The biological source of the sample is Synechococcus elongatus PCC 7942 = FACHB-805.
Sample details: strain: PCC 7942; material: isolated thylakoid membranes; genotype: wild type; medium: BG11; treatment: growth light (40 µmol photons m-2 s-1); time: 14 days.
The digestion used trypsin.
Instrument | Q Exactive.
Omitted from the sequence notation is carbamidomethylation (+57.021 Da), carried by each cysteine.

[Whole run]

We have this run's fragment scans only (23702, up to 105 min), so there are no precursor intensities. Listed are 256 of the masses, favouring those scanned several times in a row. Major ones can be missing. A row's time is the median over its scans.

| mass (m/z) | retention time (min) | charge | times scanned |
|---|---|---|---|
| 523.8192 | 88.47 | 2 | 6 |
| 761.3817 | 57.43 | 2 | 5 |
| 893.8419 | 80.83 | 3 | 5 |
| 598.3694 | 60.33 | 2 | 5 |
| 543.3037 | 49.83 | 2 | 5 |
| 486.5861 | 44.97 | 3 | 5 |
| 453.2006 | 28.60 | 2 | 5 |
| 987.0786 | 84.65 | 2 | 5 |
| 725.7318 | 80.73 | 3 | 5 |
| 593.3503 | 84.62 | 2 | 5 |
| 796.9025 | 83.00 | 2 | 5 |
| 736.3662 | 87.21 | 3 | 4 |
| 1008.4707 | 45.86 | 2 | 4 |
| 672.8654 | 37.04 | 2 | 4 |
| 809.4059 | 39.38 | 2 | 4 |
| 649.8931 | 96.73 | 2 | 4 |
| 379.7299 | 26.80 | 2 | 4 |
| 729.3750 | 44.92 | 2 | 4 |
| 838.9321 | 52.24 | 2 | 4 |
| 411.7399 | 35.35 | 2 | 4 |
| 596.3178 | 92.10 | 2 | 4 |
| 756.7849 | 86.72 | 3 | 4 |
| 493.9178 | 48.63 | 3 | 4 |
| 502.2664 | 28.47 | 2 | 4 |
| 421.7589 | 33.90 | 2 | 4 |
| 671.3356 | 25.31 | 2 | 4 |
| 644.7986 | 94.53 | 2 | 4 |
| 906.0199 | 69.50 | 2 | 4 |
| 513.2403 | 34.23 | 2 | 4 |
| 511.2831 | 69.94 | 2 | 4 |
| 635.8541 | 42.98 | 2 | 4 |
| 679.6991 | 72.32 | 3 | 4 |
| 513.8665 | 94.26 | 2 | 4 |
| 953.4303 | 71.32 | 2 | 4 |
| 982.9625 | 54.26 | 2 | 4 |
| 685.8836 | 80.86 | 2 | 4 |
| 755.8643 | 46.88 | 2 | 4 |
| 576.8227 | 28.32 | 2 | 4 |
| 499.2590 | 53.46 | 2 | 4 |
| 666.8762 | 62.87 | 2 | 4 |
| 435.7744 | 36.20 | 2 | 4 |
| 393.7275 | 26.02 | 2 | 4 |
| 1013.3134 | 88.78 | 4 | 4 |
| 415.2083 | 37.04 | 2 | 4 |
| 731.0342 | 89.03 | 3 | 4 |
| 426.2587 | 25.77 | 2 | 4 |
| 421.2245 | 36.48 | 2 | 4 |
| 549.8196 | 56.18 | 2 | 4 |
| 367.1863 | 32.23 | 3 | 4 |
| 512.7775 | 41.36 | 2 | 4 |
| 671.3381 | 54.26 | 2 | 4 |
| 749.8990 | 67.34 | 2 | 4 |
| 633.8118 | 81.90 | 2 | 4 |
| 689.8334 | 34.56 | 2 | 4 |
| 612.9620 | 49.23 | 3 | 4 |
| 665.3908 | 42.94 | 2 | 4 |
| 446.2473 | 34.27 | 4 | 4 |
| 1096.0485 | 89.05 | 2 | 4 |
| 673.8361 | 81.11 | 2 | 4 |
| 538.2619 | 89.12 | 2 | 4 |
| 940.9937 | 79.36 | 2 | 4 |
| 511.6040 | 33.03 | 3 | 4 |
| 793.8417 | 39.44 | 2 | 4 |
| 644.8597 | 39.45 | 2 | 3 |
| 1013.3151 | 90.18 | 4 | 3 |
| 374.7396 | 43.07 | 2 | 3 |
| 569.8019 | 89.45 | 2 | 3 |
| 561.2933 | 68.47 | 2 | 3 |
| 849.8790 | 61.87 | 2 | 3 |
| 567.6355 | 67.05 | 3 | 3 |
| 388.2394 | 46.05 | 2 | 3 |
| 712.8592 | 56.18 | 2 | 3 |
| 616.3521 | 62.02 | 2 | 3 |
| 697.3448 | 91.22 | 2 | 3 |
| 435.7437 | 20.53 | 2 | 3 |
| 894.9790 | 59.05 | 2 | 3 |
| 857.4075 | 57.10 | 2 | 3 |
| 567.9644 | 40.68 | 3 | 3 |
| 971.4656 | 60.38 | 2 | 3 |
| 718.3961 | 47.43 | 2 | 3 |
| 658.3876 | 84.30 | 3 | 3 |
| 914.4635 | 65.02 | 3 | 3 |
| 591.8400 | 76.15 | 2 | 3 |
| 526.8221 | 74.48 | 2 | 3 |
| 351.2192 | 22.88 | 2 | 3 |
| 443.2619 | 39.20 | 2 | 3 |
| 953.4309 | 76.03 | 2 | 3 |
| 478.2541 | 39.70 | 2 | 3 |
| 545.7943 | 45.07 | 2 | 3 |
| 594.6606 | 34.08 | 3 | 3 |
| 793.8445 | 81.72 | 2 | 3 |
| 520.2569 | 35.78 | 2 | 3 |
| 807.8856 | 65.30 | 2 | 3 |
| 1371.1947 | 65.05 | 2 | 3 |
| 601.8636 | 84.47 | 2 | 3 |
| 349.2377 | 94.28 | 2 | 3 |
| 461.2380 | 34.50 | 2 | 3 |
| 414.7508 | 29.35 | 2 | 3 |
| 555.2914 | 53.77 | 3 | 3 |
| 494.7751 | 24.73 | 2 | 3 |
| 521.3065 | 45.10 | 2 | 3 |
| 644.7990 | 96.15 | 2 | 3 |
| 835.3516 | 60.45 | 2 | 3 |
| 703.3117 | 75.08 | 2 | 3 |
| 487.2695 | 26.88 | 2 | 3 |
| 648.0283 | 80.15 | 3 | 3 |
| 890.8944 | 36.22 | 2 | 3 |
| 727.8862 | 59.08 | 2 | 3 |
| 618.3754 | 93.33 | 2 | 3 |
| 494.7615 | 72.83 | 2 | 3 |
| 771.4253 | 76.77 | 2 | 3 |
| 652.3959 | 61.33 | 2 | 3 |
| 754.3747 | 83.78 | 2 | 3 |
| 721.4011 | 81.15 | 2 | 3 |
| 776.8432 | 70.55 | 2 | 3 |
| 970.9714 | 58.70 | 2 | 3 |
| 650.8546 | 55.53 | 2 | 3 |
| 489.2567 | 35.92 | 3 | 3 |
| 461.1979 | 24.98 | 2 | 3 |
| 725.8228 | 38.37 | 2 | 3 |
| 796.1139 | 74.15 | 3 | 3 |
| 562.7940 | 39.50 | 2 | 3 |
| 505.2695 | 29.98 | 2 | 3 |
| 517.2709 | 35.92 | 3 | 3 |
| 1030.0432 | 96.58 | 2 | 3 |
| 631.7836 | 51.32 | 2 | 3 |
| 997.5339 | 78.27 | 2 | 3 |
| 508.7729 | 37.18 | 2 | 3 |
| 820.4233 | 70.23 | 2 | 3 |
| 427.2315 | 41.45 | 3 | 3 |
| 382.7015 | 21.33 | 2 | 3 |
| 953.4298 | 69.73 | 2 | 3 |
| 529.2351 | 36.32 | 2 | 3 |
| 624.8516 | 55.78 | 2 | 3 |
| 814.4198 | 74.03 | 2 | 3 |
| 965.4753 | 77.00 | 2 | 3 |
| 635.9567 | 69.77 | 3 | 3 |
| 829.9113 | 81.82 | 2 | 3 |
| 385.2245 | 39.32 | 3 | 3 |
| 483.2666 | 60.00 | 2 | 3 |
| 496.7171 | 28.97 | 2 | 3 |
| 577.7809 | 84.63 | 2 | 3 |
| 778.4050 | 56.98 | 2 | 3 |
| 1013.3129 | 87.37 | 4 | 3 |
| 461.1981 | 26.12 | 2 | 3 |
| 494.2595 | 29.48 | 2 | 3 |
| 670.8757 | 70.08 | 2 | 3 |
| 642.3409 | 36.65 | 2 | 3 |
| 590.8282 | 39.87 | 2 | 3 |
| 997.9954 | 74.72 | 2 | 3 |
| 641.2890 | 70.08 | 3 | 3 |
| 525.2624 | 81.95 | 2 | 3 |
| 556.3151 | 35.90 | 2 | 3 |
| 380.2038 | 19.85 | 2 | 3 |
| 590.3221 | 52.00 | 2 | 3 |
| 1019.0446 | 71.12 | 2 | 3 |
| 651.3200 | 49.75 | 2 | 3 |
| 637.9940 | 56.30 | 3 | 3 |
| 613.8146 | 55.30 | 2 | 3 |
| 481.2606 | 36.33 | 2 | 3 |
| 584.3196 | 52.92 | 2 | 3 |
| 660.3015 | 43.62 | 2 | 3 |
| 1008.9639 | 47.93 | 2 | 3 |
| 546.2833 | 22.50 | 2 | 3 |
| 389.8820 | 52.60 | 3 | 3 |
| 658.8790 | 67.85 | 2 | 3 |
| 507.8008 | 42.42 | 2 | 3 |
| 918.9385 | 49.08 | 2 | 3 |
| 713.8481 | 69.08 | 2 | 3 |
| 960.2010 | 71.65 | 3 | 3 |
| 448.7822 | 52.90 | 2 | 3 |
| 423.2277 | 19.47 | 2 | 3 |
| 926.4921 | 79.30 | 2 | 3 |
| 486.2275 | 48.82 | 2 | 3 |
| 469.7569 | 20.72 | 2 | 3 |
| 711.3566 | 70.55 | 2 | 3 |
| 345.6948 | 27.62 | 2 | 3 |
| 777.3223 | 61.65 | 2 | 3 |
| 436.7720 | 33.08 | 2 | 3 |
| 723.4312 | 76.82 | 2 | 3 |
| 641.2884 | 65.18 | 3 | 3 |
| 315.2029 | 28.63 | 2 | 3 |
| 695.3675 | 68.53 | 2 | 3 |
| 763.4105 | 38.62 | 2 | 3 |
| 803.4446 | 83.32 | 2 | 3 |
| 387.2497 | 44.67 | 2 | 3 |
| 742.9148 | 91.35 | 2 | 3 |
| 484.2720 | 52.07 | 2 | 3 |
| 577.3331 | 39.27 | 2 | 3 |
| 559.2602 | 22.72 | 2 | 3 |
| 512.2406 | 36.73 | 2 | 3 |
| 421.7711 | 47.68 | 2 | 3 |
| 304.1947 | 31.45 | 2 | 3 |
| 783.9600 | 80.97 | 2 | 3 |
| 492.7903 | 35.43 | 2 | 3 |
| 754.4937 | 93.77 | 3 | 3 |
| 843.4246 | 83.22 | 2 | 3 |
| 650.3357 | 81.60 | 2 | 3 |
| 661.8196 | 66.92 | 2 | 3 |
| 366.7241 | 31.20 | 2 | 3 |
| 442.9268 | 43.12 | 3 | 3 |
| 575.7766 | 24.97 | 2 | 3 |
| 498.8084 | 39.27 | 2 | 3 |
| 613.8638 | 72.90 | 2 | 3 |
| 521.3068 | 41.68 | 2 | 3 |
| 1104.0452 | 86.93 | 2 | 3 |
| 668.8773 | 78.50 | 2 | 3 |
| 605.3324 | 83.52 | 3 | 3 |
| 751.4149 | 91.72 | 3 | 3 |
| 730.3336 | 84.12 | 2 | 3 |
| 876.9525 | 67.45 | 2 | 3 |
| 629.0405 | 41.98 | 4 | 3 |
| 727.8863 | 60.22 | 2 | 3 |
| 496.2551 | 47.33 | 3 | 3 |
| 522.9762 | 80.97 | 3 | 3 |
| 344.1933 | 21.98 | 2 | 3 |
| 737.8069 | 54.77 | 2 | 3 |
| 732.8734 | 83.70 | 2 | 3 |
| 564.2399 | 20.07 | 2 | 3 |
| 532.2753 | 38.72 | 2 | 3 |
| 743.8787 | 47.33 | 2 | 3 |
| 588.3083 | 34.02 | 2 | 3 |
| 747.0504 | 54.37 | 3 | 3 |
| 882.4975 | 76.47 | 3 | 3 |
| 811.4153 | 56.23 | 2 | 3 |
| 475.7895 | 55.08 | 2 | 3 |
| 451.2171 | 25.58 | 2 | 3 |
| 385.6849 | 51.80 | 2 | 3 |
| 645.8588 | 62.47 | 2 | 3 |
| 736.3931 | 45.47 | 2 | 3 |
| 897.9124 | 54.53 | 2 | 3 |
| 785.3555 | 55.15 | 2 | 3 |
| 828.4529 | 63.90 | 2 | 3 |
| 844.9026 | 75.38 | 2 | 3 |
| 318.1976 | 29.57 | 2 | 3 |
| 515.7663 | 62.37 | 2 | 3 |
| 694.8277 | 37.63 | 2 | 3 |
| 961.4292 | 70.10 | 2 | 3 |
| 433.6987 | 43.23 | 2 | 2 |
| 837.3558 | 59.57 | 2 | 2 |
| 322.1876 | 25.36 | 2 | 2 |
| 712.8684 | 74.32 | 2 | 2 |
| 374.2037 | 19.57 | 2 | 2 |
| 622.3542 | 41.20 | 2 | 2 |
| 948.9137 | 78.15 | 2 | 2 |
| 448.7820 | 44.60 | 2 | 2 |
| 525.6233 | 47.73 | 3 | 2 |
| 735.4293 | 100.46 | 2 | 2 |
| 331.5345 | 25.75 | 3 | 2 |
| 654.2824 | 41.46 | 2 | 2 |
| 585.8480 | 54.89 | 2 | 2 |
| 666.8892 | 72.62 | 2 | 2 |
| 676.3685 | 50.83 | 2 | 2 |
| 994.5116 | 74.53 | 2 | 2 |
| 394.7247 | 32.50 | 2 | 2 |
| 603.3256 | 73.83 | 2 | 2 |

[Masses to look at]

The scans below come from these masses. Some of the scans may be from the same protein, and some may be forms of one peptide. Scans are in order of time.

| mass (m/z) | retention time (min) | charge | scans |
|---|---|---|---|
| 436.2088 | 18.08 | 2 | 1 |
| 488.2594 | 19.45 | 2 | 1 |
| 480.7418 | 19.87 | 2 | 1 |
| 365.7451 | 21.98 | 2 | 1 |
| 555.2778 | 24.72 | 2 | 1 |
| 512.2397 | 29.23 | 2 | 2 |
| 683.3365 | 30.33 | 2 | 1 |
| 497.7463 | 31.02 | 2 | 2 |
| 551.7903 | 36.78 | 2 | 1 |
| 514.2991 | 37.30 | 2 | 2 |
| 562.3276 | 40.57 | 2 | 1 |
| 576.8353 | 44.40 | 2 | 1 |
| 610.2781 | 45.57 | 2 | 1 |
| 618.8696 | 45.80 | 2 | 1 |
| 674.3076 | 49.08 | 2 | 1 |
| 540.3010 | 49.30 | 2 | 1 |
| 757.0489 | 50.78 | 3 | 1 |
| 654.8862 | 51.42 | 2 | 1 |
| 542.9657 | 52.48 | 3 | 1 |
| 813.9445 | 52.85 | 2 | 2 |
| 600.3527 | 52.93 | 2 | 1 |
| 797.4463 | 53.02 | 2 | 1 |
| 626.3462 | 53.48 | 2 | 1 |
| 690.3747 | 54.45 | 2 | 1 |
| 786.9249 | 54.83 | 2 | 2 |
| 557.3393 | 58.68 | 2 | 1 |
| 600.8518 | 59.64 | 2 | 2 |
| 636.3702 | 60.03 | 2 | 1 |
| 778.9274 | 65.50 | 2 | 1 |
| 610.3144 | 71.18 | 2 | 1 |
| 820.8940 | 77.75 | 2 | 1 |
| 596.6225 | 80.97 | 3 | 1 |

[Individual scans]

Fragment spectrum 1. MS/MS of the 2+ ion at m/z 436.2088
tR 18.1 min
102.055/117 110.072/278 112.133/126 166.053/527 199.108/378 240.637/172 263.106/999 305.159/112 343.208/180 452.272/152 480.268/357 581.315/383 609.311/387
Peak labels: 166.053 y1 +M[Oxidation], 263.106 y2 +P, 343.208 b3 +RSV, 480.268 b4 +H, 240.637 b4++, 609.311 b5 +E, 305.159 b5++, 199.108 y2-CH4SO, 452.272 a4, 581.315 a5, 102.055 imm E, 110.072 imm H
Call: RSVHEPM[Oxidation], probability 0.98

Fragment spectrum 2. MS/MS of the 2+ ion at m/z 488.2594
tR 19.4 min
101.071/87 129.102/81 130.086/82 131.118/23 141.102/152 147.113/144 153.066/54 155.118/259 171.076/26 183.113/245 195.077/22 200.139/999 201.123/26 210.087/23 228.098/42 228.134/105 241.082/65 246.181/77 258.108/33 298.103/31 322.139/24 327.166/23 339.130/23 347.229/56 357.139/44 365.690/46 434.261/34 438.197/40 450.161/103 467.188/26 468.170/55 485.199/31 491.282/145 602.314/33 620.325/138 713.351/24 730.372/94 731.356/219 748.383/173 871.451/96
Peak labels: 147.113 y1 +K, 246.181 y2 +V, 347.229 y3 +T, 434.261 y4 +S, 491.282 y5 +G, 620.325 y6 +E, 748.383 y7 +Q, 228.134 b2 +NI, 129.102 y1-H2O, 130.086 y1-NH3, 602.314 y6-H2O, 730.372 y7-H2O, 731.356 y7-NH3, 365.690 y7-H2O++, 200.139 a2, 183.113 int. TV-H2O, 201.123 int. TV, 258.108 int. QE, 101.071 imm Q
Call: NIQEGSTVK, probability 0.99

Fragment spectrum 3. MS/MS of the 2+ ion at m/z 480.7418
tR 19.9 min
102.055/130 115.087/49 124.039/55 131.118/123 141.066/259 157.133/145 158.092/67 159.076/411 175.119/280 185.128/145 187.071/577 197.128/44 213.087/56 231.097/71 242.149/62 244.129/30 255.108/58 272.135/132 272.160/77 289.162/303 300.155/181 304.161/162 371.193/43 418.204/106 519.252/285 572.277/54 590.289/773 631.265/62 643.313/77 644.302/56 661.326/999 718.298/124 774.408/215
Peak labels: 175.119 y1 +R, 289.162 y2 +N, 418.204 y3 +E, 519.252 y4 +T, 590.289 y5 +A, 661.326 y6 +A, 774.408 y7 +I, 187.071 b2 +GE, 300.155 b3 +I, 371.193 b4 +A, 158.092 y1-NH3, 272.135 y2-NH3, 572.277 y5-H2O, 643.313 y6-H2O, 644.302 y6-NH3, 159.076 a2, 272.160 a3, 157.133 int. IA-CO, 185.128 int. IA, 213.087 int. TE-H2O, 231.097 int. TE, 244.129 int. AAT, 102.055 imm E
Call: GEIAATENR, probability 0.99

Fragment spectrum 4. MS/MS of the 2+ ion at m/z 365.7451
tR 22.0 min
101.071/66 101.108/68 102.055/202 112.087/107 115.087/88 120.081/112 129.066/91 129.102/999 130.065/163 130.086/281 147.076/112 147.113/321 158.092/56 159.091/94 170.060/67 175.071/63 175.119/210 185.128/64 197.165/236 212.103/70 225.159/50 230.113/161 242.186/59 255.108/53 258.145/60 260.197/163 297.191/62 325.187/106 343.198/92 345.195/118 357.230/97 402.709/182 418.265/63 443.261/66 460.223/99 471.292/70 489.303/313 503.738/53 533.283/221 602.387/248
Peak labels: 147.113 y1 +K, 260.197 y2 +L, 418.265 y4 +GT, 489.303 y5 +A, 602.387 y6 +I, 242.186 b2 +KI, 471.292 b5 +AGT, 129.102 y1-H2O, 130.086 y1-NH3, 225.159 b2-NH3, 101.108 a1, 357.230 precursor-NH3++, 212.103 int. AGT-H2O, 230.113 int. AGT, 343.198 int. IAGT
Call: KIAGTLK, probability 0.99

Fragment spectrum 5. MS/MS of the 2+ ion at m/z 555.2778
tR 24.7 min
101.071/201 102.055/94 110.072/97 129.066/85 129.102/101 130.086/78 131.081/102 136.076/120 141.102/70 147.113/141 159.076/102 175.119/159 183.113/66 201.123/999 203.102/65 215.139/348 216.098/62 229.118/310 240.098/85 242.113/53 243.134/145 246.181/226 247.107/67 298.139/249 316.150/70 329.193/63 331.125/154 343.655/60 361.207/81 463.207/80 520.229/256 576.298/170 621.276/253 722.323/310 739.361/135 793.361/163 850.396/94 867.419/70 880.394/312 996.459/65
Peak labels: 147.113 y1 +K, 246.181 y2 +V, 361.207 y3 +D, 576.298 y5 +SQ, 739.361 y6 +Y, 867.419 y7 +Q, 996.459 y8 +E, 243.134 b2 +IE, 129.102 y1-H2O, 130.086 y1-NH3, 850.396 y7-NH3, 215.139 a2, 331.125 int. SQD, 101.071 imm Q, 102.055 imm E, 136.076 imm Y
Call: IEQYSQDVK, probability 0.99

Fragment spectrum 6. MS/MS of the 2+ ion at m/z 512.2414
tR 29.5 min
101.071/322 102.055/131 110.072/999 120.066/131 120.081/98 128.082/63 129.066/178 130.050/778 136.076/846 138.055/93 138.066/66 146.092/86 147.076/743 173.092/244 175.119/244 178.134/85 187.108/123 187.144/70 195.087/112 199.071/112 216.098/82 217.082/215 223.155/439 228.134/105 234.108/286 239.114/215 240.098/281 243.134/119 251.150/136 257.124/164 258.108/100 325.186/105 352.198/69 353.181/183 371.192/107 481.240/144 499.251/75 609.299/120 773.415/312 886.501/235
Peak labels: 147.076 y1 +Q, 234.108 y2 +S, 257.124 b2 +QQ, 499.251 b4 +IE, 129.066 y1-H2O, 130.050 y1-NH3, 216.098 y2-H2O, 217.082 y2-NH3, 239.114 b2-H2O, 240.098 b2-NH3, 352.198 b3-H2O, 353.181 b3-NH3, 481.240 b4-H2O, 609.299 b5-H2O, 101.071 a1, 243.134 int. IE, 258.108 int. EQ, 371.192 int. QIE, 102.055 imm E, 136.076 imm Y
Call: QQIEQYSQ, probability 0.99

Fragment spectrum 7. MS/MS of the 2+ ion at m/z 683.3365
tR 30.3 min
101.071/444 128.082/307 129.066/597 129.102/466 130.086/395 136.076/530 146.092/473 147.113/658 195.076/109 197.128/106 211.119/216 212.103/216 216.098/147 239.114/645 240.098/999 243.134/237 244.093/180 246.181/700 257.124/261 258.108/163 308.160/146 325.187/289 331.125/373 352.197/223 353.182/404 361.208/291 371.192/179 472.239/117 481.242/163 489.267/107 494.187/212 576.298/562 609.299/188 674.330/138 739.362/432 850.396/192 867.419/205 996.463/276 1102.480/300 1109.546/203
Relative to scan 5, the neutral mass is about 256.12 Da heavier. The peaks in common include that scan's y1, y2, y3, y5, y6, y7 and y8.
Peak labels: 147.113 y1 +K, 246.181 y2 +V, 361.208 y3 +D, 489.267 y4 +Q, 576.298 y5 +S, 739.362 y6 +Y, 867.419 y7 +Q, 996.463 y8 +E, 1109.546 y9 +I, 257.124 b2 +QQ, 129.102 y1-H2O, 130.086 y1-NH3, 472.239 y4-NH3, 850.396 y7-NH3, 239.114 b2-H2O, 240.098 b2-NH3, 352.197 b3-H2O, 353.182 b3-NH3, 481.242 b4-H2O, 609.299 b5-H2O, 1102.480 b9-H2O, 101.071 a1, 674.330 precursor-H2O++, 216.098 int. SQ, 243.134 int. IE, 244.093 int. QD, 258.108 int. EQ, 331.125 int. SQD, 371.192 int. QIE, 494.187 int. YSQD, 136.076 imm Y
Call: QQIEQYSQDVK, probability 0.99

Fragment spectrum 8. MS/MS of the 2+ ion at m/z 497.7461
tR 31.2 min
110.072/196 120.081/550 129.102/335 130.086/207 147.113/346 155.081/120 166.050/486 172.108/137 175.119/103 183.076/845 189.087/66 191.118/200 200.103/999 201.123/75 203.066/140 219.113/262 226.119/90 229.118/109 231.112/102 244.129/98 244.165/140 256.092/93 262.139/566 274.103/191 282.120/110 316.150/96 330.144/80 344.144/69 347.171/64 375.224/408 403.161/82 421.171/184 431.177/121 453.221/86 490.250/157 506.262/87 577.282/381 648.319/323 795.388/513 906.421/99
Peak labels: 147.113 y1 +K, 262.139 y2 +D, 375.224 y3 +L, 490.250 y4 +D, 577.282 y5 +S, 648.319 y6 +A, 795.388 y7 +F, 200.103 b2 +AQ, 347.171 b3 +F, 129.102 y1-H2O, 130.086 y1-NH3, 244.129 y2-H2O, 316.150 y6-NH3++, 906.421 y8-NH3, 453.221 y8-H2O++, 183.076 b2-NH3, 330.144 b3-NH3, 172.108 a2, 191.118 int. FA-CO, 201.123 int. DL-CO, 203.066 int. SD, 219.113 int. FA, 229.118 int. DL, 256.092 int. ASD-H2O, 274.103 int. ASD, 344.144 int. DLD, 421.171 int. FASD, 431.177 int. SDLD, 120.081 imm F
Call: AQFASDLDK, probability 0.99

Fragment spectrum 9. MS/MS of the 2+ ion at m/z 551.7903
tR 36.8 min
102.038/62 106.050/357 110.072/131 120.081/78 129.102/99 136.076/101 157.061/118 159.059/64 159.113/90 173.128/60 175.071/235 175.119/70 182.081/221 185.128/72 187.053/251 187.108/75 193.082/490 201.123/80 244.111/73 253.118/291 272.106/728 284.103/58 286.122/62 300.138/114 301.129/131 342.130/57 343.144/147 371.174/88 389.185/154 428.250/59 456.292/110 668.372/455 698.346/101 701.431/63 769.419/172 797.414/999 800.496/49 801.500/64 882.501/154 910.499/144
Peak labels: 106.050 y1 +S, 193.082 y2 +S, 187.108 b2 +VS, 456.292 b4 +IR, 668.372 b6 +PD, 797.414 b7 +E, 910.499 b8 +I, 175.071 y2-H2O, 159.113 a2, 769.419 a7, 882.501 a8, 173.128 int. SI-CO, 201.123 int. SI, 342.130 int. PDE
Call: VSIRPDEISS, probability 0.99

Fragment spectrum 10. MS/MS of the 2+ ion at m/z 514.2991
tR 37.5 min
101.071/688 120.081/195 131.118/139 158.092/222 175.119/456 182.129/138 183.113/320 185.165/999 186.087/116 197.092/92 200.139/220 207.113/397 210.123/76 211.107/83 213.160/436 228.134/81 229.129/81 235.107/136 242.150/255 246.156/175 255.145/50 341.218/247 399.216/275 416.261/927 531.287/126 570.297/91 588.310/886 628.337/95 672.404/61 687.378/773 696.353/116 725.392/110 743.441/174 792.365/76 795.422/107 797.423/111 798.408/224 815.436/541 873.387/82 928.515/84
Peak labels: 175.119 y1 +R, 246.156 y2 +A, 416.261 y4 +GI, 531.287 y5 +D, 588.310 y6 +G, 687.378 y7 +V, 815.436 y8 +Q, 928.515 y9 +L, 213.160 b2 +VL, 341.218 b3 +Q, 158.092 y1-NH3, 229.129 y2-NH3, 570.297 y6-H2O, 797.423 y8-H2O, 798.408 y8-NH3, 399.216 y8-H2O++, 185.165 a2, 200.139 int. QV-CO, 228.134 int. QV, 242.150 int. LQ, 101.071 imm Q
Call: VLQVGDGIAR, probability 0.99

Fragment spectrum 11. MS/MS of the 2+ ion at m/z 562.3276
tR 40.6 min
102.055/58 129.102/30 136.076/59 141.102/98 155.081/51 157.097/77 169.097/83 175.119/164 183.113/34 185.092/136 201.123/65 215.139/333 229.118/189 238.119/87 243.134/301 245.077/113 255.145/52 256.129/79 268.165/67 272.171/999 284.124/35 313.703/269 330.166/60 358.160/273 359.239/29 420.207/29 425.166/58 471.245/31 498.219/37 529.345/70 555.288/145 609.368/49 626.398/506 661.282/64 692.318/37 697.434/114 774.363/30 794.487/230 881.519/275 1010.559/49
Peak labels: 175.119 y1 +R, 359.239 y3 +IA, 529.345 y5 +GI, 626.398 y6 +P, 313.703 y6++, 697.434 y7 +A, 794.487 y8 +P, 881.519 y9 +S, 1010.559 y10 +E, 243.134 b2 +IE, 330.166 b3 +S, 609.368 y6-NH3, 215.139 a2, 141.102 int. PA-CO, 155.081 int. PG, 157.097 int. SP-CO, 169.097 int. PA, 185.092 int. SP, 238.119 int. SPA-H2O, 256.129 int. SPA, 268.165 int. PGI, 102.055 imm E
Call: IESPAPGIIAR, probability 0.99

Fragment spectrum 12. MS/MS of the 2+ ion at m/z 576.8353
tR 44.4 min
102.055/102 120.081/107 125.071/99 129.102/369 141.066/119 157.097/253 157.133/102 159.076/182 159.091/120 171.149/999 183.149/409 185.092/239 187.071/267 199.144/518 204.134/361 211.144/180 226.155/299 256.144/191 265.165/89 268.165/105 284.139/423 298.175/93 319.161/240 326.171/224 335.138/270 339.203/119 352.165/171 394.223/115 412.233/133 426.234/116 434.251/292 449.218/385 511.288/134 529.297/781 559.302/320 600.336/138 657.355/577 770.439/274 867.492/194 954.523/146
Peak labels: 204.134 y2 +GK, 319.161 y3 +D, 529.297 y5 +PL, 600.336 y6 +A, 657.355 y7 +G, 770.439 y8 +L, 867.492 y9 +P, 434.251 y9++, 954.523 y10 +S, 199.144 b2 +VV, 129.102 y1-H2O, 511.288 y5-H2O, 268.165 b3-H2O, 171.149 a2, 157.097 int. SP-CO, 183.149 int. PL-CO, 185.092 int. SP, 211.144 int. PL, 298.175 int. SPL, 326.171 int. PLD, 339.203 int. PLGA
Call: VVSPLGAPLDGK, probability 0.99

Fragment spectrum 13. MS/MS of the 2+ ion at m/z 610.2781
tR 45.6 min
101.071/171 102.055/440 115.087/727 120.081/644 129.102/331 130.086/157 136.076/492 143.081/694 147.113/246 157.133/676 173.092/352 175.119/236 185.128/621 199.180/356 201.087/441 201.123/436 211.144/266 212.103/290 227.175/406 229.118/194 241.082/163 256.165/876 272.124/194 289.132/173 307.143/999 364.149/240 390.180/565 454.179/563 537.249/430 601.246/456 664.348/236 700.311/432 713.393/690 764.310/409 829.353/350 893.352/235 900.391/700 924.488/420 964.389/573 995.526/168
Peak labels: 147.113 y1 +K, 307.143 y2 +C, 454.179 y3 +M[Oxidation], 601.246 y4 +F, 764.310 y5 +Y, 893.352 y6 +E, 964.389 y7 +A, 143.081 b2 +AA, 256.165 b3 +I, 129.102 y1-H2O, 130.086 y1-NH3, 289.132 y2-H2O, 390.180 y3-CH4SO, 537.249 y4-CH4SO, 700.311 y5-CH4SO, 829.353 y6-CH4SO, 900.391 y7-CH4SO, 115.087 a2, 157.133 int. AI-CO, 173.092 int. AE-CO, 185.128 int. AI, 201.087 int. AE, 364.149 int. AEY, 102.055 imm E, 120.081 imm F, 136.076 imm Y
Call: AAIAEYFM[Oxidation]CK, probability 0.99

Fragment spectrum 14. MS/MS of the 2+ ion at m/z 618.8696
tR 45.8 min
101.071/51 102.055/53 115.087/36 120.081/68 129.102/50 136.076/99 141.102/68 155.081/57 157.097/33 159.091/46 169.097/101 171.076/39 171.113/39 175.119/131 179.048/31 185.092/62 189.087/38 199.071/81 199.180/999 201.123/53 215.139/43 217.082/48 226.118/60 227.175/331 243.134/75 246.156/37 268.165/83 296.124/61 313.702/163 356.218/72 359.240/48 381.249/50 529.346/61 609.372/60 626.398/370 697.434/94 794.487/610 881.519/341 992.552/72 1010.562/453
Against scan 11, the neutral mass is about 113.08 Da heavier. Shared peaks include that scan's y3, y5, y6, y6++, y7, y8, y9 and y10. Moved by the same mass: that scan's b2 to 356.218 (b3 here).
Peak labels: 175.119 y1 +R, 246.156 y2 +A, 359.240 y3 +I, 529.346 y5 +GI, 626.398 y6 +P, 313.702 y6++, 697.434 y7 +A, 794.487 y8 +P, 881.519 y9 +S, 1010.562 y10 +E, 227.175 b2 +LI, 356.218 b3 +E, 609.372 y6-NH3, 992.552 y10-H2O, 199.180 a2, 141.102 int. PA-CO, 155.081 int. PG, 157.097 int. SP-CO, 169.097 int. PA, 171.113 int. GI, 185.092 int. SP, 189.087 int. ES-CO, 199.071 int. ES-H2O, 215.139 int. IE-CO, 217.082 int. ES, 226.118 int. APG, 243.134 int. IE, 268.165 int. PGI, 381.249 int. PGII, 102.055 imm E
Call: LIESPAPGIIAR, probability 0.99

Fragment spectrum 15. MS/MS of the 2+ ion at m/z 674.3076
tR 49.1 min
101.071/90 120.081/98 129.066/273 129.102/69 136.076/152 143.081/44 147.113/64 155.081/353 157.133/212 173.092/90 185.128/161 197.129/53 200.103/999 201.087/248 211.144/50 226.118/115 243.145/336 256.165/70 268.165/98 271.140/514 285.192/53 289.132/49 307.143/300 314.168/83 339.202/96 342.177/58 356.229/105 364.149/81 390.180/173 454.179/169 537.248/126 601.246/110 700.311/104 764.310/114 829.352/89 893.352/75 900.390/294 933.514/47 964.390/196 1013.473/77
Against scan 13, this peptide measures about 128.06 Da heavier. Shared peaks include that scan's y1, y2, y3, y4, y5, y6 and y7. Moved by the same mass: that scan's b2 to 271.140 (b4 here).
Peak labels: 147.113 y1 +K, 307.143 y2 +C, 454.179 y3 +M[Oxidation], 601.246 y4 +F, 764.310 y5 +Y, 893.352 y6 +E, 964.390 y7 +A, 129.066 b2 +AG, 200.103 b3 +A, 271.140 b4 +A, 129.102 y1-H2O, 289.132 y2-H2O, 390.180 y3-CH4SO, 537.248 y4-CH4SO, 700.311 y5-CH4SO, 829.352 y6-CH4SO, 900.390 y7-CH4SO, 1013.473 y8-CH4SO, 101.071 a2, 243.145 a4, 143.081 int. AA, 157.133 int. AI-CO, 173.092 int. AE-CO, 185.128 int. AI, 201.087 int. AE, 256.165 int. AAI, 314.168 int. IAE, 364.149 int. AEY, 120.081 imm F, 136.076 imm Y
Call: AGAAIAEYFM[Oxidation]CK, probability 0.99

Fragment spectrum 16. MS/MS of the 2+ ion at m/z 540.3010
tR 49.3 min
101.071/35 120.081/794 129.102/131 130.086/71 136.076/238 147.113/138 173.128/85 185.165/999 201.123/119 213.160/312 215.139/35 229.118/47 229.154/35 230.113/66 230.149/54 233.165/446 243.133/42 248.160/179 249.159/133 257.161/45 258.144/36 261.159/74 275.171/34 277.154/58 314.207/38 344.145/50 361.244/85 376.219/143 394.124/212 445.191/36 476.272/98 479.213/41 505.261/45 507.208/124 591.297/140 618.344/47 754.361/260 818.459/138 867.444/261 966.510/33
Peak labels: 147.113 y1 +K, 248.160 y2 +T, 361.244 y3 +L, 476.272 y4 +D, 591.297 y5 +D, 754.361 y6 +Y, 867.444 y7 +I, 966.510 y8 +V, 213.160 b2 +LV, 129.102 y1-H2O, 130.086 y1-NH3, 230.149 y2-H2O, 185.165 a2, 201.123 int. DL-CO, 215.139 int. LT, 229.118 int. DL, 249.159 int. IY-CO, 277.154 int. IY, 344.145 int. DDL, 394.124 int. YDD, 445.191 int. DDLT, 507.208 int. IYDD, 136.076 imm Y
Call: LVIYDDLTK, probability 0.99

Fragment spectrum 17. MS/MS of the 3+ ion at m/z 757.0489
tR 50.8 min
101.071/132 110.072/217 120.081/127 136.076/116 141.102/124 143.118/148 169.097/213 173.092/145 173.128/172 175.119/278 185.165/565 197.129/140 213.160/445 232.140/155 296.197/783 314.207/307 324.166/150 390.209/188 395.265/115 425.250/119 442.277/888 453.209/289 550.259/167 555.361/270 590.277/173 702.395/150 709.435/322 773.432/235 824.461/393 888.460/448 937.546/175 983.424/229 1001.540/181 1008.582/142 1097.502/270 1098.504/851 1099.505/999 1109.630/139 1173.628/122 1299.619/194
Peak labels: 175.119 y1 +R, 232.140 y2 +G, 442.277 y4 +PI, 555.361 y5 +I, 702.395 y6 +M[Oxidation], 773.432 y7 +A, 888.460 y8 +D, 1001.540 y9 +I, 1173.628 y11 +TA, 324.166 b3 +SVH, 453.209 b4 +E, 550.259 b5 +P, 983.424 b9, 425.250 y4-NH3, 709.435 y7-CH4SO, 824.461 y8-CH4SO, 937.546 y9-CH4SO, 1008.582 y10-CH4SO, 1109.630 y11-CH4SO, 169.097 b2-H2O, 590.277 b11-H2O++, 101.071 imm Q, 110.072 imm H
Call: SVHEPM[Oxidation]QTGITAIDAM[Oxidation]IPIGR, probability 0.99

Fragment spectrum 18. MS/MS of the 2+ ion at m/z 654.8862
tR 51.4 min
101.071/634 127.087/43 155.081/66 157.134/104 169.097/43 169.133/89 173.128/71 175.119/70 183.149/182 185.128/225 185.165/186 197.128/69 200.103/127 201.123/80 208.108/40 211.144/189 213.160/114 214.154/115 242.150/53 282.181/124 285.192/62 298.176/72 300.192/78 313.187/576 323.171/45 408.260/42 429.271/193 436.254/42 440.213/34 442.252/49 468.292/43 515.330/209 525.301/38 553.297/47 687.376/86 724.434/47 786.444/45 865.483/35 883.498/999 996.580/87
Peak labels: 175.119 y1 +R, 515.330 y5, 687.376 y7 +GD, 786.444 y8 +V, 883.498 y9 +P, 442.252 y9++, 996.580 y10 +I, 185.128 b2 +IA, 313.187 b3 +Q, 865.483 b9, 408.260 b4-H2O, 157.134 a2, 285.192 a3, 169.133 int. PV-CO, 183.149 int. IP-CO, 185.165 int. LV-CO, 197.128 int. PV, 200.103 int. AQ, 211.144 int. IP, 213.160 int. LV, 214.154 int. QI-CO, 242.150 int. QI, 440.213 int. PVGDA, 553.297 int. PVGDAL, 101.071 imm Q
Call: IAQIPVGDALVGR, probability 0.99

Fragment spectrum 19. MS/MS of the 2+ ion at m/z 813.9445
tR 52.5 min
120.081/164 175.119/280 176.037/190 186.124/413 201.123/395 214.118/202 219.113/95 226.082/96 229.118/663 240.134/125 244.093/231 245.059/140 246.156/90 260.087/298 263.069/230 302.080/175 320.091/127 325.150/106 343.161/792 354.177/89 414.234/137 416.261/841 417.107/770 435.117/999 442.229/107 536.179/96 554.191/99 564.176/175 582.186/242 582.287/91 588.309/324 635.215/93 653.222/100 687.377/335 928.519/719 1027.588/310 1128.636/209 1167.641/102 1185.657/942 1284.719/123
Against scan 10, this peptide measures about 599.29 Da heavier. The peaks in common include scan 10's y1, y2, y4, y6, y7 and y9.
Peak labels: 175.119 y1 +R, 246.156 y2 +A, 416.261 y4 +GI, 588.309 y6 +GD, 687.377 y7 +V, 928.519 y9 +LQ, 1027.588 y10 +V, 1128.636 y11 +T, 1185.657 y12 +G, 1284.719 y13 +V, 229.118 b2 +VE, 343.161 b3 +N, 442.229 b4 +V, 1167.641 y12-H2O, 325.150 b3-H2O, 582.287 b6-H2O, 201.123 a2, 414.234 a4, 186.124 int. NV-CO, 214.118 int. NV, 226.082 int. EN-H2O, 244.093 int. EN
Call: VENVGTVLQVGDGIAR, probability 0.99

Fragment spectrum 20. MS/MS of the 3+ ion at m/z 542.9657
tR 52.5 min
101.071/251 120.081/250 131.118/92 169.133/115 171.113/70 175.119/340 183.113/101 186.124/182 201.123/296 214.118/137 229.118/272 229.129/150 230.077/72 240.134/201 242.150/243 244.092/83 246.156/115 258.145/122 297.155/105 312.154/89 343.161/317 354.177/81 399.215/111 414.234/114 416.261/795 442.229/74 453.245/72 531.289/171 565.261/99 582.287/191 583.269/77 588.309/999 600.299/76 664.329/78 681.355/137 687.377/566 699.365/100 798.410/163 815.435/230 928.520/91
Same neutral mass as scan 19, in a different charge state and at about the same time. Recurring here: scan 19's b3, b4, y1, y2, y4, y6, y7 and y9.
Peak labels: 175.119 y1 +R, 246.156 y2 +A, 416.261 y4 +GI, 531.289 y5 +D, 588.309 y6 +G, 687.377 y7 +V, 815.435 y8 +Q, 928.520 y9 +L, 229.118 b2 +VE, 343.161 b3 +N, 442.229 b4 +V, 600.299 b6 +GT, 699.365 b7 +V, 229.129 y2-NH3, 798.410 y8-NH3, 399.215 y8-H2O++, 582.287 b6-H2O, 583.269 b6-NH3, 681.355 b7-H2O, 201.123 a2, 414.234 a4, 171.113 int. GI, 186.124 int. NV-CO, 214.118 int. NV, 230.077 int. GDG, 240.134 int. VGT-H2O, 242.150 int. LQ, 244.092 int. EN, 258.145 int. VGT, 101.071 imm Q
Call: VENVGTVLQVGDGIAR, probability 0.99

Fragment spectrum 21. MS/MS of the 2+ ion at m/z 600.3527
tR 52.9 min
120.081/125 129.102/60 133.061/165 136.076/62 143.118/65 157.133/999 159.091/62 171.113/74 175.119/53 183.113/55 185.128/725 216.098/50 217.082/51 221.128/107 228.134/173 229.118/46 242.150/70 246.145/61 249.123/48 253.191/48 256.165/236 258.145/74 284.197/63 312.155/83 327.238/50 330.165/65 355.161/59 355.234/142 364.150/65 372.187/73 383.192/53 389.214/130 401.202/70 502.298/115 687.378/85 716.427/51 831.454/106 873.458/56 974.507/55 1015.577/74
Peak labels: 389.214 y3 +NQK, 502.298 y4 +L, 716.427 y6 +TI, 831.454 y7 +D, 1015.577 y9 +AI, 185.128 b2 +AI, 256.165 b3 +A, 129.102 y1-H2O, 258.145 y2-NH3, 372.187 y3-NH3, 157.133 a2, 217.082 int. DT, 228.134 int. LN, 229.118 int. ID, 312.155 int. IDT-H2O, 330.165 int. IDT, 401.202 int. AIDT
Call: AIAIDTILNQK, probability 0.99

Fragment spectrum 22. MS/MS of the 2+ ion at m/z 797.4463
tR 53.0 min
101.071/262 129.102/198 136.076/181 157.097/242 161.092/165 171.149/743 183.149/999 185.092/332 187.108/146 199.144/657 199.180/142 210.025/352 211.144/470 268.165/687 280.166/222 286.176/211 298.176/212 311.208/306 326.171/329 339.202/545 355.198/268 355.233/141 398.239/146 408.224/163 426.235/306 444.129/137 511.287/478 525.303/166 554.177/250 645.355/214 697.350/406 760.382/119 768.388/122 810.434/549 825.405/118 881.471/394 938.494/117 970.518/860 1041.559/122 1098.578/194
Relative to scan 12, the neutral mass is about 441.22 Da heavier. Shared peaks include that scan's b2. Shifted by that mass: scan 12's y2 to 645.355 (y7 here), y3 to 760.382 (y8 here), y5 to 970.518 (y10 here), y6 to 1041.559 (y11 here), y7 to 1098.578 (y12 here).
Peak labels: 161.092 y2 +AA, 645.355 y7, 760.382 y8 +D, 970.518 y10 +PL, 1041.559 y11 +A, 1098.578 y12 +G, 199.144 b2 +VV, 286.176 b3 +S, 268.165 b3-H2O, 171.149 a2, 280.166 int. SPL-H2O, 298.176 int. SPL, 326.171 int. PLD, 339.202 int. PLGA, 355.198 int. SPLG, 511.287 int. PLDGK
Call: VVSPLGAPLDGKGEIAA, probability 0.99

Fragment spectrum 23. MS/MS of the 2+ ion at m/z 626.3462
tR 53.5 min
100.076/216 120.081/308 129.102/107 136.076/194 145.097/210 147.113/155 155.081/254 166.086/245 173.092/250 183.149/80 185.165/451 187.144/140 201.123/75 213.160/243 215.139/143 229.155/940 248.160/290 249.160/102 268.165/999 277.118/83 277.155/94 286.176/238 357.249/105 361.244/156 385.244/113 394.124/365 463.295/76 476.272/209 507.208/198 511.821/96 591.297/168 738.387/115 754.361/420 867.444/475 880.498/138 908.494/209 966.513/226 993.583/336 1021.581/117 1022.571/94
Relative to scan 16, the neutral mass is about 172.09 Da heavier. Shared peaks include that scan's y1, y2, y3, y4, y5, y6, y7 and y8. Shifted by that mass: that scan's b2 to 385.244 (b4 here).
Peak labels: 147.113 y1 +K, 248.160 y2 +T, 361.244 y3 +L, 476.272 y4 +D, 591.297 y5 +D, 754.361 y6 +Y, 867.444 y7 +I, 966.513 y8 +V, 173.092 b2 +AT, 286.176 b3 +L, 385.244 b4 +V, 129.102 y1-H2O, 155.081 b2-H2O, 268.165 b3-H2O, 145.097 a2, 357.249 a4, 185.165 int. LV-CO, 187.144 int. TL-CO, 213.160 int. LV, 215.139 int. TL, 249.160 int. IY-CO, 277.155 int. IY, 394.124 int. YDD, 507.208 int. IYDD, 136.076 imm Y
Call: ATLVIYDDLTK, probability 0.99

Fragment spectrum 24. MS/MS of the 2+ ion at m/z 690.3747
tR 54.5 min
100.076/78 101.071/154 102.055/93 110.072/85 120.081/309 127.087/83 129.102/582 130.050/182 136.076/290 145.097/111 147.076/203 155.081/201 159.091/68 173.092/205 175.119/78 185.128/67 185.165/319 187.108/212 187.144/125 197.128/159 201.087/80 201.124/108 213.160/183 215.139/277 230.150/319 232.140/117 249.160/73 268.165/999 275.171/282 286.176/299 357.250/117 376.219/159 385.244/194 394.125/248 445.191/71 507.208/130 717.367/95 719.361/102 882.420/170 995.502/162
Relative to scan 23, the neutral mass is about 128.06 Da heavier. Recurring here: that scan's b2, b3 and b4. Moved by the same mass: that scan's y1 to 275.171 (y2 here), y2 to 376.219 (y3 here), y5 to 719.361 (y6 here), y6 to 882.420 (y7 here), y7 to 995.502 (y8 here).
Peak labels: 147.076 y1 +Q, 275.171 y2 +K, 376.219 y3 +T, 719.361 y6 +DDL, 882.420 y7 +Y, 995.502 y8 +I, 173.092 b2 +AT, 286.176 b3 +L, 385.244 b4 +V, 130.050 y1-NH3, 155.081 b2-H2O, 268.165 b3-H2O, 145.097 a2, 357.250 a4, 185.165 int. LV-CO, 187.144 int. TL-CO, 197.128 int. TL-H2O, 213.160 int. LV, 215.139 int. TL, 230.150 int. TK, 394.125 int. YDD, 445.191 int. DDLT, 507.208 int. IYDD, 101.071 imm Q, 136.076 imm Y
Call: ATLVIYDDLTKQ, probability 0.99

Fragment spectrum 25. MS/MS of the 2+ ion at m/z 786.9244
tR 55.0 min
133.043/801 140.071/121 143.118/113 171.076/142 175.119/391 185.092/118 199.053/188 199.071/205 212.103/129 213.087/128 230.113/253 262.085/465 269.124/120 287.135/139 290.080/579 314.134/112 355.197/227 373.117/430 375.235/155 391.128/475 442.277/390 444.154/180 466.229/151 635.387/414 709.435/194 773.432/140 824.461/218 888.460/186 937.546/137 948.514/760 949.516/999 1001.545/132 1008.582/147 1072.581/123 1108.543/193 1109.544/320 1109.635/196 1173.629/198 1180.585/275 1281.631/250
Relative to scan 17, this peptide measures about 696.29 Da lighter. Recurring here: scan 17's y1, y4, y7, y8, y9 and y11. Shifted by that mass: scan 17's b9 to 287.135 (b3 here).
Peak labels: 175.119 y1 +R, 442.277 y4 +PIG, 773.432 y7 +AM[Oxidation]I, 888.460 y8 +D, 1001.545 y9 +I, 1072.581 y10 +A, 1173.629 y11 +T, 230.113 b2 +QT, 287.135 b3 +G, 709.435 y7-CH4SO, 824.461 y8-CH4SO, 937.546 y9-CH4SO, 1008.582 y10-CH4SO, 1109.635 y11-CH4SO, 212.103 b2-H2O, 213.087 b2-NH3, 269.124 b3-H2O
Call: QTGITAIDAM[Oxidation]IPIGR, probability 0.99

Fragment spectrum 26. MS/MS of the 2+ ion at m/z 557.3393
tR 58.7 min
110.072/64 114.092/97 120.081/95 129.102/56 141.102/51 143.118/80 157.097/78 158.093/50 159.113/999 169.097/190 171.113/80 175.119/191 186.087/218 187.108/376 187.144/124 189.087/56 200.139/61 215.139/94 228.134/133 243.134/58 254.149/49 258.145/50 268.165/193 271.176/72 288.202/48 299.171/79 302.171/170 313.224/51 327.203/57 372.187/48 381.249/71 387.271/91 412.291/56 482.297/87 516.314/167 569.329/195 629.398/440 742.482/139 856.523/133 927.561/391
Peak labels: 175.119 y1 +R, 288.202 y2 +L, 387.271 y3 +V, 516.314 y4 +E, 629.398 y5 +I, 742.482 y6 +I, 856.523 y7 +N, 927.561 y8 +A, 187.108 b2 +SV, 258.145 b3 +A, 372.187 b4 +N, 158.093 y1-NH3, 271.176 y2-NH3, 169.097 b2-H2O, 159.113 a2, 143.118 int. VA-CO, 171.113 int. VA, 186.087 int. AN, 200.139 int. NI-CO, 215.139 int. IE-CO, 228.134 int. NI, 243.134 int. IE, 299.171 int. ANI
Call: SVANIIEVLR, probability 0.90

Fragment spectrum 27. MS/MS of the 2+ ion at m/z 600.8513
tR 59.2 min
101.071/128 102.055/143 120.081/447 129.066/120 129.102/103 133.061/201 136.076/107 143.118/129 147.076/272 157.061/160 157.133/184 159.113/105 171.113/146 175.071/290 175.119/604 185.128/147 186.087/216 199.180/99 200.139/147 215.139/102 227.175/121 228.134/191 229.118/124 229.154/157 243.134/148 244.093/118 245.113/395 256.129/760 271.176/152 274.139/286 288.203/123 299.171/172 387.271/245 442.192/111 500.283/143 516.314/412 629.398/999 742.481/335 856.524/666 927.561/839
Relative to scan 26, this peptide measures about 87.02 Da heavier. Recurring here: scan 26's y1, y2, y3, y4, y5, y6, y7 and y8. Shifted by that mass: that scan's b2 to 274.139 (b3 here).
Peak labels: 175.119 y1 +R, 288.203 y2 +L, 387.271 y3 +V, 516.314 y4 +E, 629.398 y5 +I, 742.481 y6 +I, 856.524 y7 +N, 927.561 y8 +A, 175.071 b2 +SS, 274.139 b3 +V, 271.176 y2-NH3, 157.061 b2-H2O, 256.129 b3-H2O, 442.192 b5-NH3, 147.076 a2, 143.118 int. VA-CO, 171.113 int. VA, 186.087 int. AN, 199.180 int. II-CO, 200.139 int. NI-CO, 215.139 int. IE-CO, 227.175 int. II, 228.134 int. NI, 229.118 int. EV, 243.134 int. IE, 299.171 int. ANI, 102.055 imm E
Call: SSVANIIEVLR, probability 0.99

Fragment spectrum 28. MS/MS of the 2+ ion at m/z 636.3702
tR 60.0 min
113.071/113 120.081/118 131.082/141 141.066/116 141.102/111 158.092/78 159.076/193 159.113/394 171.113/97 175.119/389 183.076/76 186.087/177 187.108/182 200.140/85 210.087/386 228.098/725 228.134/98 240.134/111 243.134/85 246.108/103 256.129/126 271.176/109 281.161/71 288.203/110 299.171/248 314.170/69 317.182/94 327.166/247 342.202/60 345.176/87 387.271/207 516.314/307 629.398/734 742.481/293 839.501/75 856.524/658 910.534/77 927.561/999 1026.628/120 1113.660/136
Against scan 27, this peptide measures about 71.04 Da heavier. Shared peaks include that scan's y1, y2, y3, y4, y5, y6, y7 and y8. Shifted by that mass: that scan's b2 to 246.108 (b3 here), b3 to 345.176 (b4 here).
Peak labels: 175.119 y1 +R, 288.203 y2 +L, 387.271 y3 +V, 516.314 y4 +E, 629.398 y5 +I, 742.481 y6 +I, 856.524 y7 +N, 927.561 y8 +A, 1026.628 y9 +V, 1113.660 y10 +S, 159.076 b2 +AS, 246.108 b3 +S, 345.176 b4 +V, 158.092 y1-NH3, 271.176 y2-NH3, 839.501 y7-NH3, 910.534 y8-NH3, 141.066 b2-H2O, 228.098 b3-H2O, 327.166 b4-H2O, 131.082 a2, 317.182 a4, 159.113 int. SV-CO, 171.113 int. VA, 186.087 int. AN, 187.108 int. SV, 200.140 int. NI-CO, 228.134 int. NI, 243.134 int. IE, 299.171 int. ANI, 342.202 int. IEV
Call: ASSVANIIEVLR, probability 0.99

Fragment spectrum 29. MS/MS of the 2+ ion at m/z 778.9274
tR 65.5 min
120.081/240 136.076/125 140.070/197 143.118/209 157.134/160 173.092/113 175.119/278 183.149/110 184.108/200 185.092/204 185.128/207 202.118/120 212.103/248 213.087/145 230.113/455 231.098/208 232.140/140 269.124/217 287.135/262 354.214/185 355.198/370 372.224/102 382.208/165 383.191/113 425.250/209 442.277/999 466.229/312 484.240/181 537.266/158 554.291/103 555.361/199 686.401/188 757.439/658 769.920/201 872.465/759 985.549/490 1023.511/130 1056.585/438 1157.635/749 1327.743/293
Against scan 25, this peptide measures about 15.99 Da lighter. Recurring here: that scan's b2, b3, y1 and y4. Moved by the same mass: that scan's y7 to 757.439, y8 to 872.465, y9 to 985.549, y10 to 1056.585, y11 to 1157.635.
Peak labels: 175.119 y1 +R, 232.140 y2 +G, 442.277 y4 +PI, 555.361 y5 +I, 686.401 y6 +M, 757.439 y7 +A, 872.465 y8 +D, 985.549 y9 +I, 1056.585 y10 +A, 1157.635 y11 +T, 1327.743 y13 +GI, 230.113 b2 +QT, 287.135 b3 +G, 425.250 y4-NH3, 212.103 b2-H2O, 213.087 b2-NH3, 269.124 b3-H2O, 382.208 b4-H2O, 383.191 b4-NH3, 484.240 b5-NH3, 554.291 b6-H2O, 202.118 a2, 769.920 precursor-H2O++, 157.134 int. AI-CO, 173.092 int. TA, 185.128 int. AI
Call: QTGITAIDAMIPIGR, probability 0.99

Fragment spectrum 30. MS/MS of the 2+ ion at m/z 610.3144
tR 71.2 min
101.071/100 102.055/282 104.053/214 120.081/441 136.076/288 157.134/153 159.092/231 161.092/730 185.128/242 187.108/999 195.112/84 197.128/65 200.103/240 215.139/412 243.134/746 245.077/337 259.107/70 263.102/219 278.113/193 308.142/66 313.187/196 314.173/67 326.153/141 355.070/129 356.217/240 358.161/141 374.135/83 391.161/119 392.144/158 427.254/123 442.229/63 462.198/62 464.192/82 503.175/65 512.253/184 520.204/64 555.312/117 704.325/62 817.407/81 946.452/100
Peak labels: 161.092 y2 +AA, 243.134 b2 +LE, 356.217 b3 +L, 427.254 b4 +A, 555.312 b5 +Q, 817.407 b7 +FD, 946.452 b8 +E, 215.139 a2, 313.187 int. LAQ, 314.173 int. ELA, 358.161 int. DEL, 374.135 int. FDE-H2O, 391.161 int. QFD, 392.144 int. FDE, 442.229 int. ELAQ, 462.198 int. AQFD, 520.204 int. QFDE, 101.071 imm Q, 102.055 imm E, 120.081 imm F
Call: LELAQFDELAA, probability 0.99

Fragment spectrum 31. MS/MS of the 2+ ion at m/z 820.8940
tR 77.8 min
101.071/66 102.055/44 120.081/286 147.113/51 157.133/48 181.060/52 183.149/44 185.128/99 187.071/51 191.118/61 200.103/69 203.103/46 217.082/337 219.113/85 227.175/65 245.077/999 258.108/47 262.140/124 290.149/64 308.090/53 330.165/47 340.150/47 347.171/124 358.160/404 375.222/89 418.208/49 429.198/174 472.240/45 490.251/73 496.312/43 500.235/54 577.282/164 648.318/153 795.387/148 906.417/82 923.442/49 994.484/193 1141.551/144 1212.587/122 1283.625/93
Against scan 8, the neutral mass is about 646.30 Da heavier. The peaks in common include that scan's y1, y2, y3, y4, y5, y6 and y7.
Peak labels: 147.113 y1 +K, 262.140 y2 +D, 375.222 y3 +L, 490.251 y4 +D, 577.282 y5 +S, 648.318 y6 +A, 795.387 y7 +F, 923.442 y8 +Q, 994.484 y9 +A, 1141.551 y10 +F, 1212.587 y11 +A, 1283.625 y12 +A, 245.077 b2 +DE, 358.160 b3 +L, 429.198 b4 +A, 500.235 b5 +A, 472.240 y4-H2O, 906.417 y8-NH3, 340.150 b3-H2O, 217.082 a2, 330.165 a3, 157.133 int. LA-CO, 185.128 int. LA, 191.118 int. AF-CO, 200.103 int. AQ, 219.113 int. AF, 290.149 int. AAF, 347.171 int. FAQ, 418.208 int. AFAQ, 101.071 imm Q, 102.055 imm E, 120.081 imm F
Call: DELAAFAQFASDLDK, probability 0.99

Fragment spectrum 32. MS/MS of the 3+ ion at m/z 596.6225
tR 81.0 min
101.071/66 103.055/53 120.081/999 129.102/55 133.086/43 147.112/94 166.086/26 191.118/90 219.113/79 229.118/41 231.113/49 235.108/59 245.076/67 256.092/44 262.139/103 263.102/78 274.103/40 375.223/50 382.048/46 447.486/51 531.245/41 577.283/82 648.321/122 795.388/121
Against scan 31, the neutral mass is about 147.07 Da heavier. Shared peaks include scan 31's y1, y2, y3, y5, y6 and y7.
Peak labels: 147.112 y1 +K, 262.139 y2 +D, 375.223 y3 +L, 577.283 y5 +SD, 648.321 y6 +A, 795.388 y7 +F, 263.102 b2 +FD, 129.102 y1-H2O, 235.108 a2, 191.118 int. AF-CO, 219.113 int. AF, 229.118 int. DL, 245.076 int. DE, 256.092 int. ASD-H2O, 274.103 int. ASD, 101.071 imm Q, 120.081 imm F
Call: FDELAAFAQFASDLDK, probability 0.90

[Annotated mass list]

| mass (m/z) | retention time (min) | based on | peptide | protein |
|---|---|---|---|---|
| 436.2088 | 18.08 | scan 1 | RSVHEPM[Oxidation] | atpA |
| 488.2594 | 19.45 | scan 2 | NIQEGSTVK | atpA |
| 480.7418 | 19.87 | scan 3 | GEIAATENR | atpA |
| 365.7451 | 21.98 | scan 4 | KIAGTLK | atpA |
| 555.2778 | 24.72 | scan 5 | IEQYSQDVK | atpA |
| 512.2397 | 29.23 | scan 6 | QQIEQYSQ | atpA |
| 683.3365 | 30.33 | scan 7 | QQIEQYSQDVK | atpA |
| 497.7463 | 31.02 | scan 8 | AQFASDLDK | atpA |
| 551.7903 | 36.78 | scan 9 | VSIRPDEISS | atpA |
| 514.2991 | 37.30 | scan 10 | VLQVGDGIAR | atpA |
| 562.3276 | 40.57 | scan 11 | IESPAPGIIAR | atpA |
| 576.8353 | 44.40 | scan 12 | VVSPLGAPLDGK | atpA |
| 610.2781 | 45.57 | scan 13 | AAIAEYFM[Oxidation]CK | atpA |
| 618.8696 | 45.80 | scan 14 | LIESPAPGIIAR | atpA |
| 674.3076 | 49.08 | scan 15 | AGAAIAEYFM[Oxidation]CK | atpA |
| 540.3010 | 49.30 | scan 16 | LVIYDDLTK | atpA |
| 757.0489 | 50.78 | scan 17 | SVHEPM[Oxidation]QTGITAIDAM[Oxidation]IPIGR | atpA |
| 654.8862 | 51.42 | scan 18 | IAQIPVGDALVGR | atpA |
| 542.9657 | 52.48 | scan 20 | VENVGTVLQVGDGIAR | atpA |
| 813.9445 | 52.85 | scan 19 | VENVGTVLQVGDGIAR | atpA |
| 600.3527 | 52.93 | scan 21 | AIAIDTILNQK | atpA |
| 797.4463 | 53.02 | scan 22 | VVSPLGAPLDGKGEIAA | atpA |
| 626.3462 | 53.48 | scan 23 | ATLVIYDDLTK | atpA |
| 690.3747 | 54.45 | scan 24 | ATLVIYDDLTKQ | atpA |
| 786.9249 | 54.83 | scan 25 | QTGITAIDAM[Oxidation]IPIGR | atpA |
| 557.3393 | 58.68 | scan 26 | SVANIIEVLR | atpA |
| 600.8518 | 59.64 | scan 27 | SSVANIIEVLR | atpA |
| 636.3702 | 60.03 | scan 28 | ASSVANIIEVLR | atpA |
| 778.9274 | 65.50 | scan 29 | QTGITAIDAMIPIGR | atpA |
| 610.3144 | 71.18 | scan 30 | LELAQFDELAA | atpA |
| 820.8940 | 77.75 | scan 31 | DELAAFAQFASDLDK | atpA |
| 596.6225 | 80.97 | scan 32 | FDELAAFAQFASDLDK | atpA |

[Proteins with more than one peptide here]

- Scans 1, 2, 3, 4, 5, 6, 7, 8, 9, 10, 11, 12, 13, 14, 15, 16, 17, 18, 19, 20, 21, 22, 23, 24, 25, 26, 27, 28, 29, 30, 31 and 32: 30 peptides of ATP synthase subunit alpha (atpA, Q31RF1). These scans cover residues 2-11, 15-41, 82-90, 95-162, 178-188, 203-214, 242-253, 256-267 and 378-405 of its 505 residues.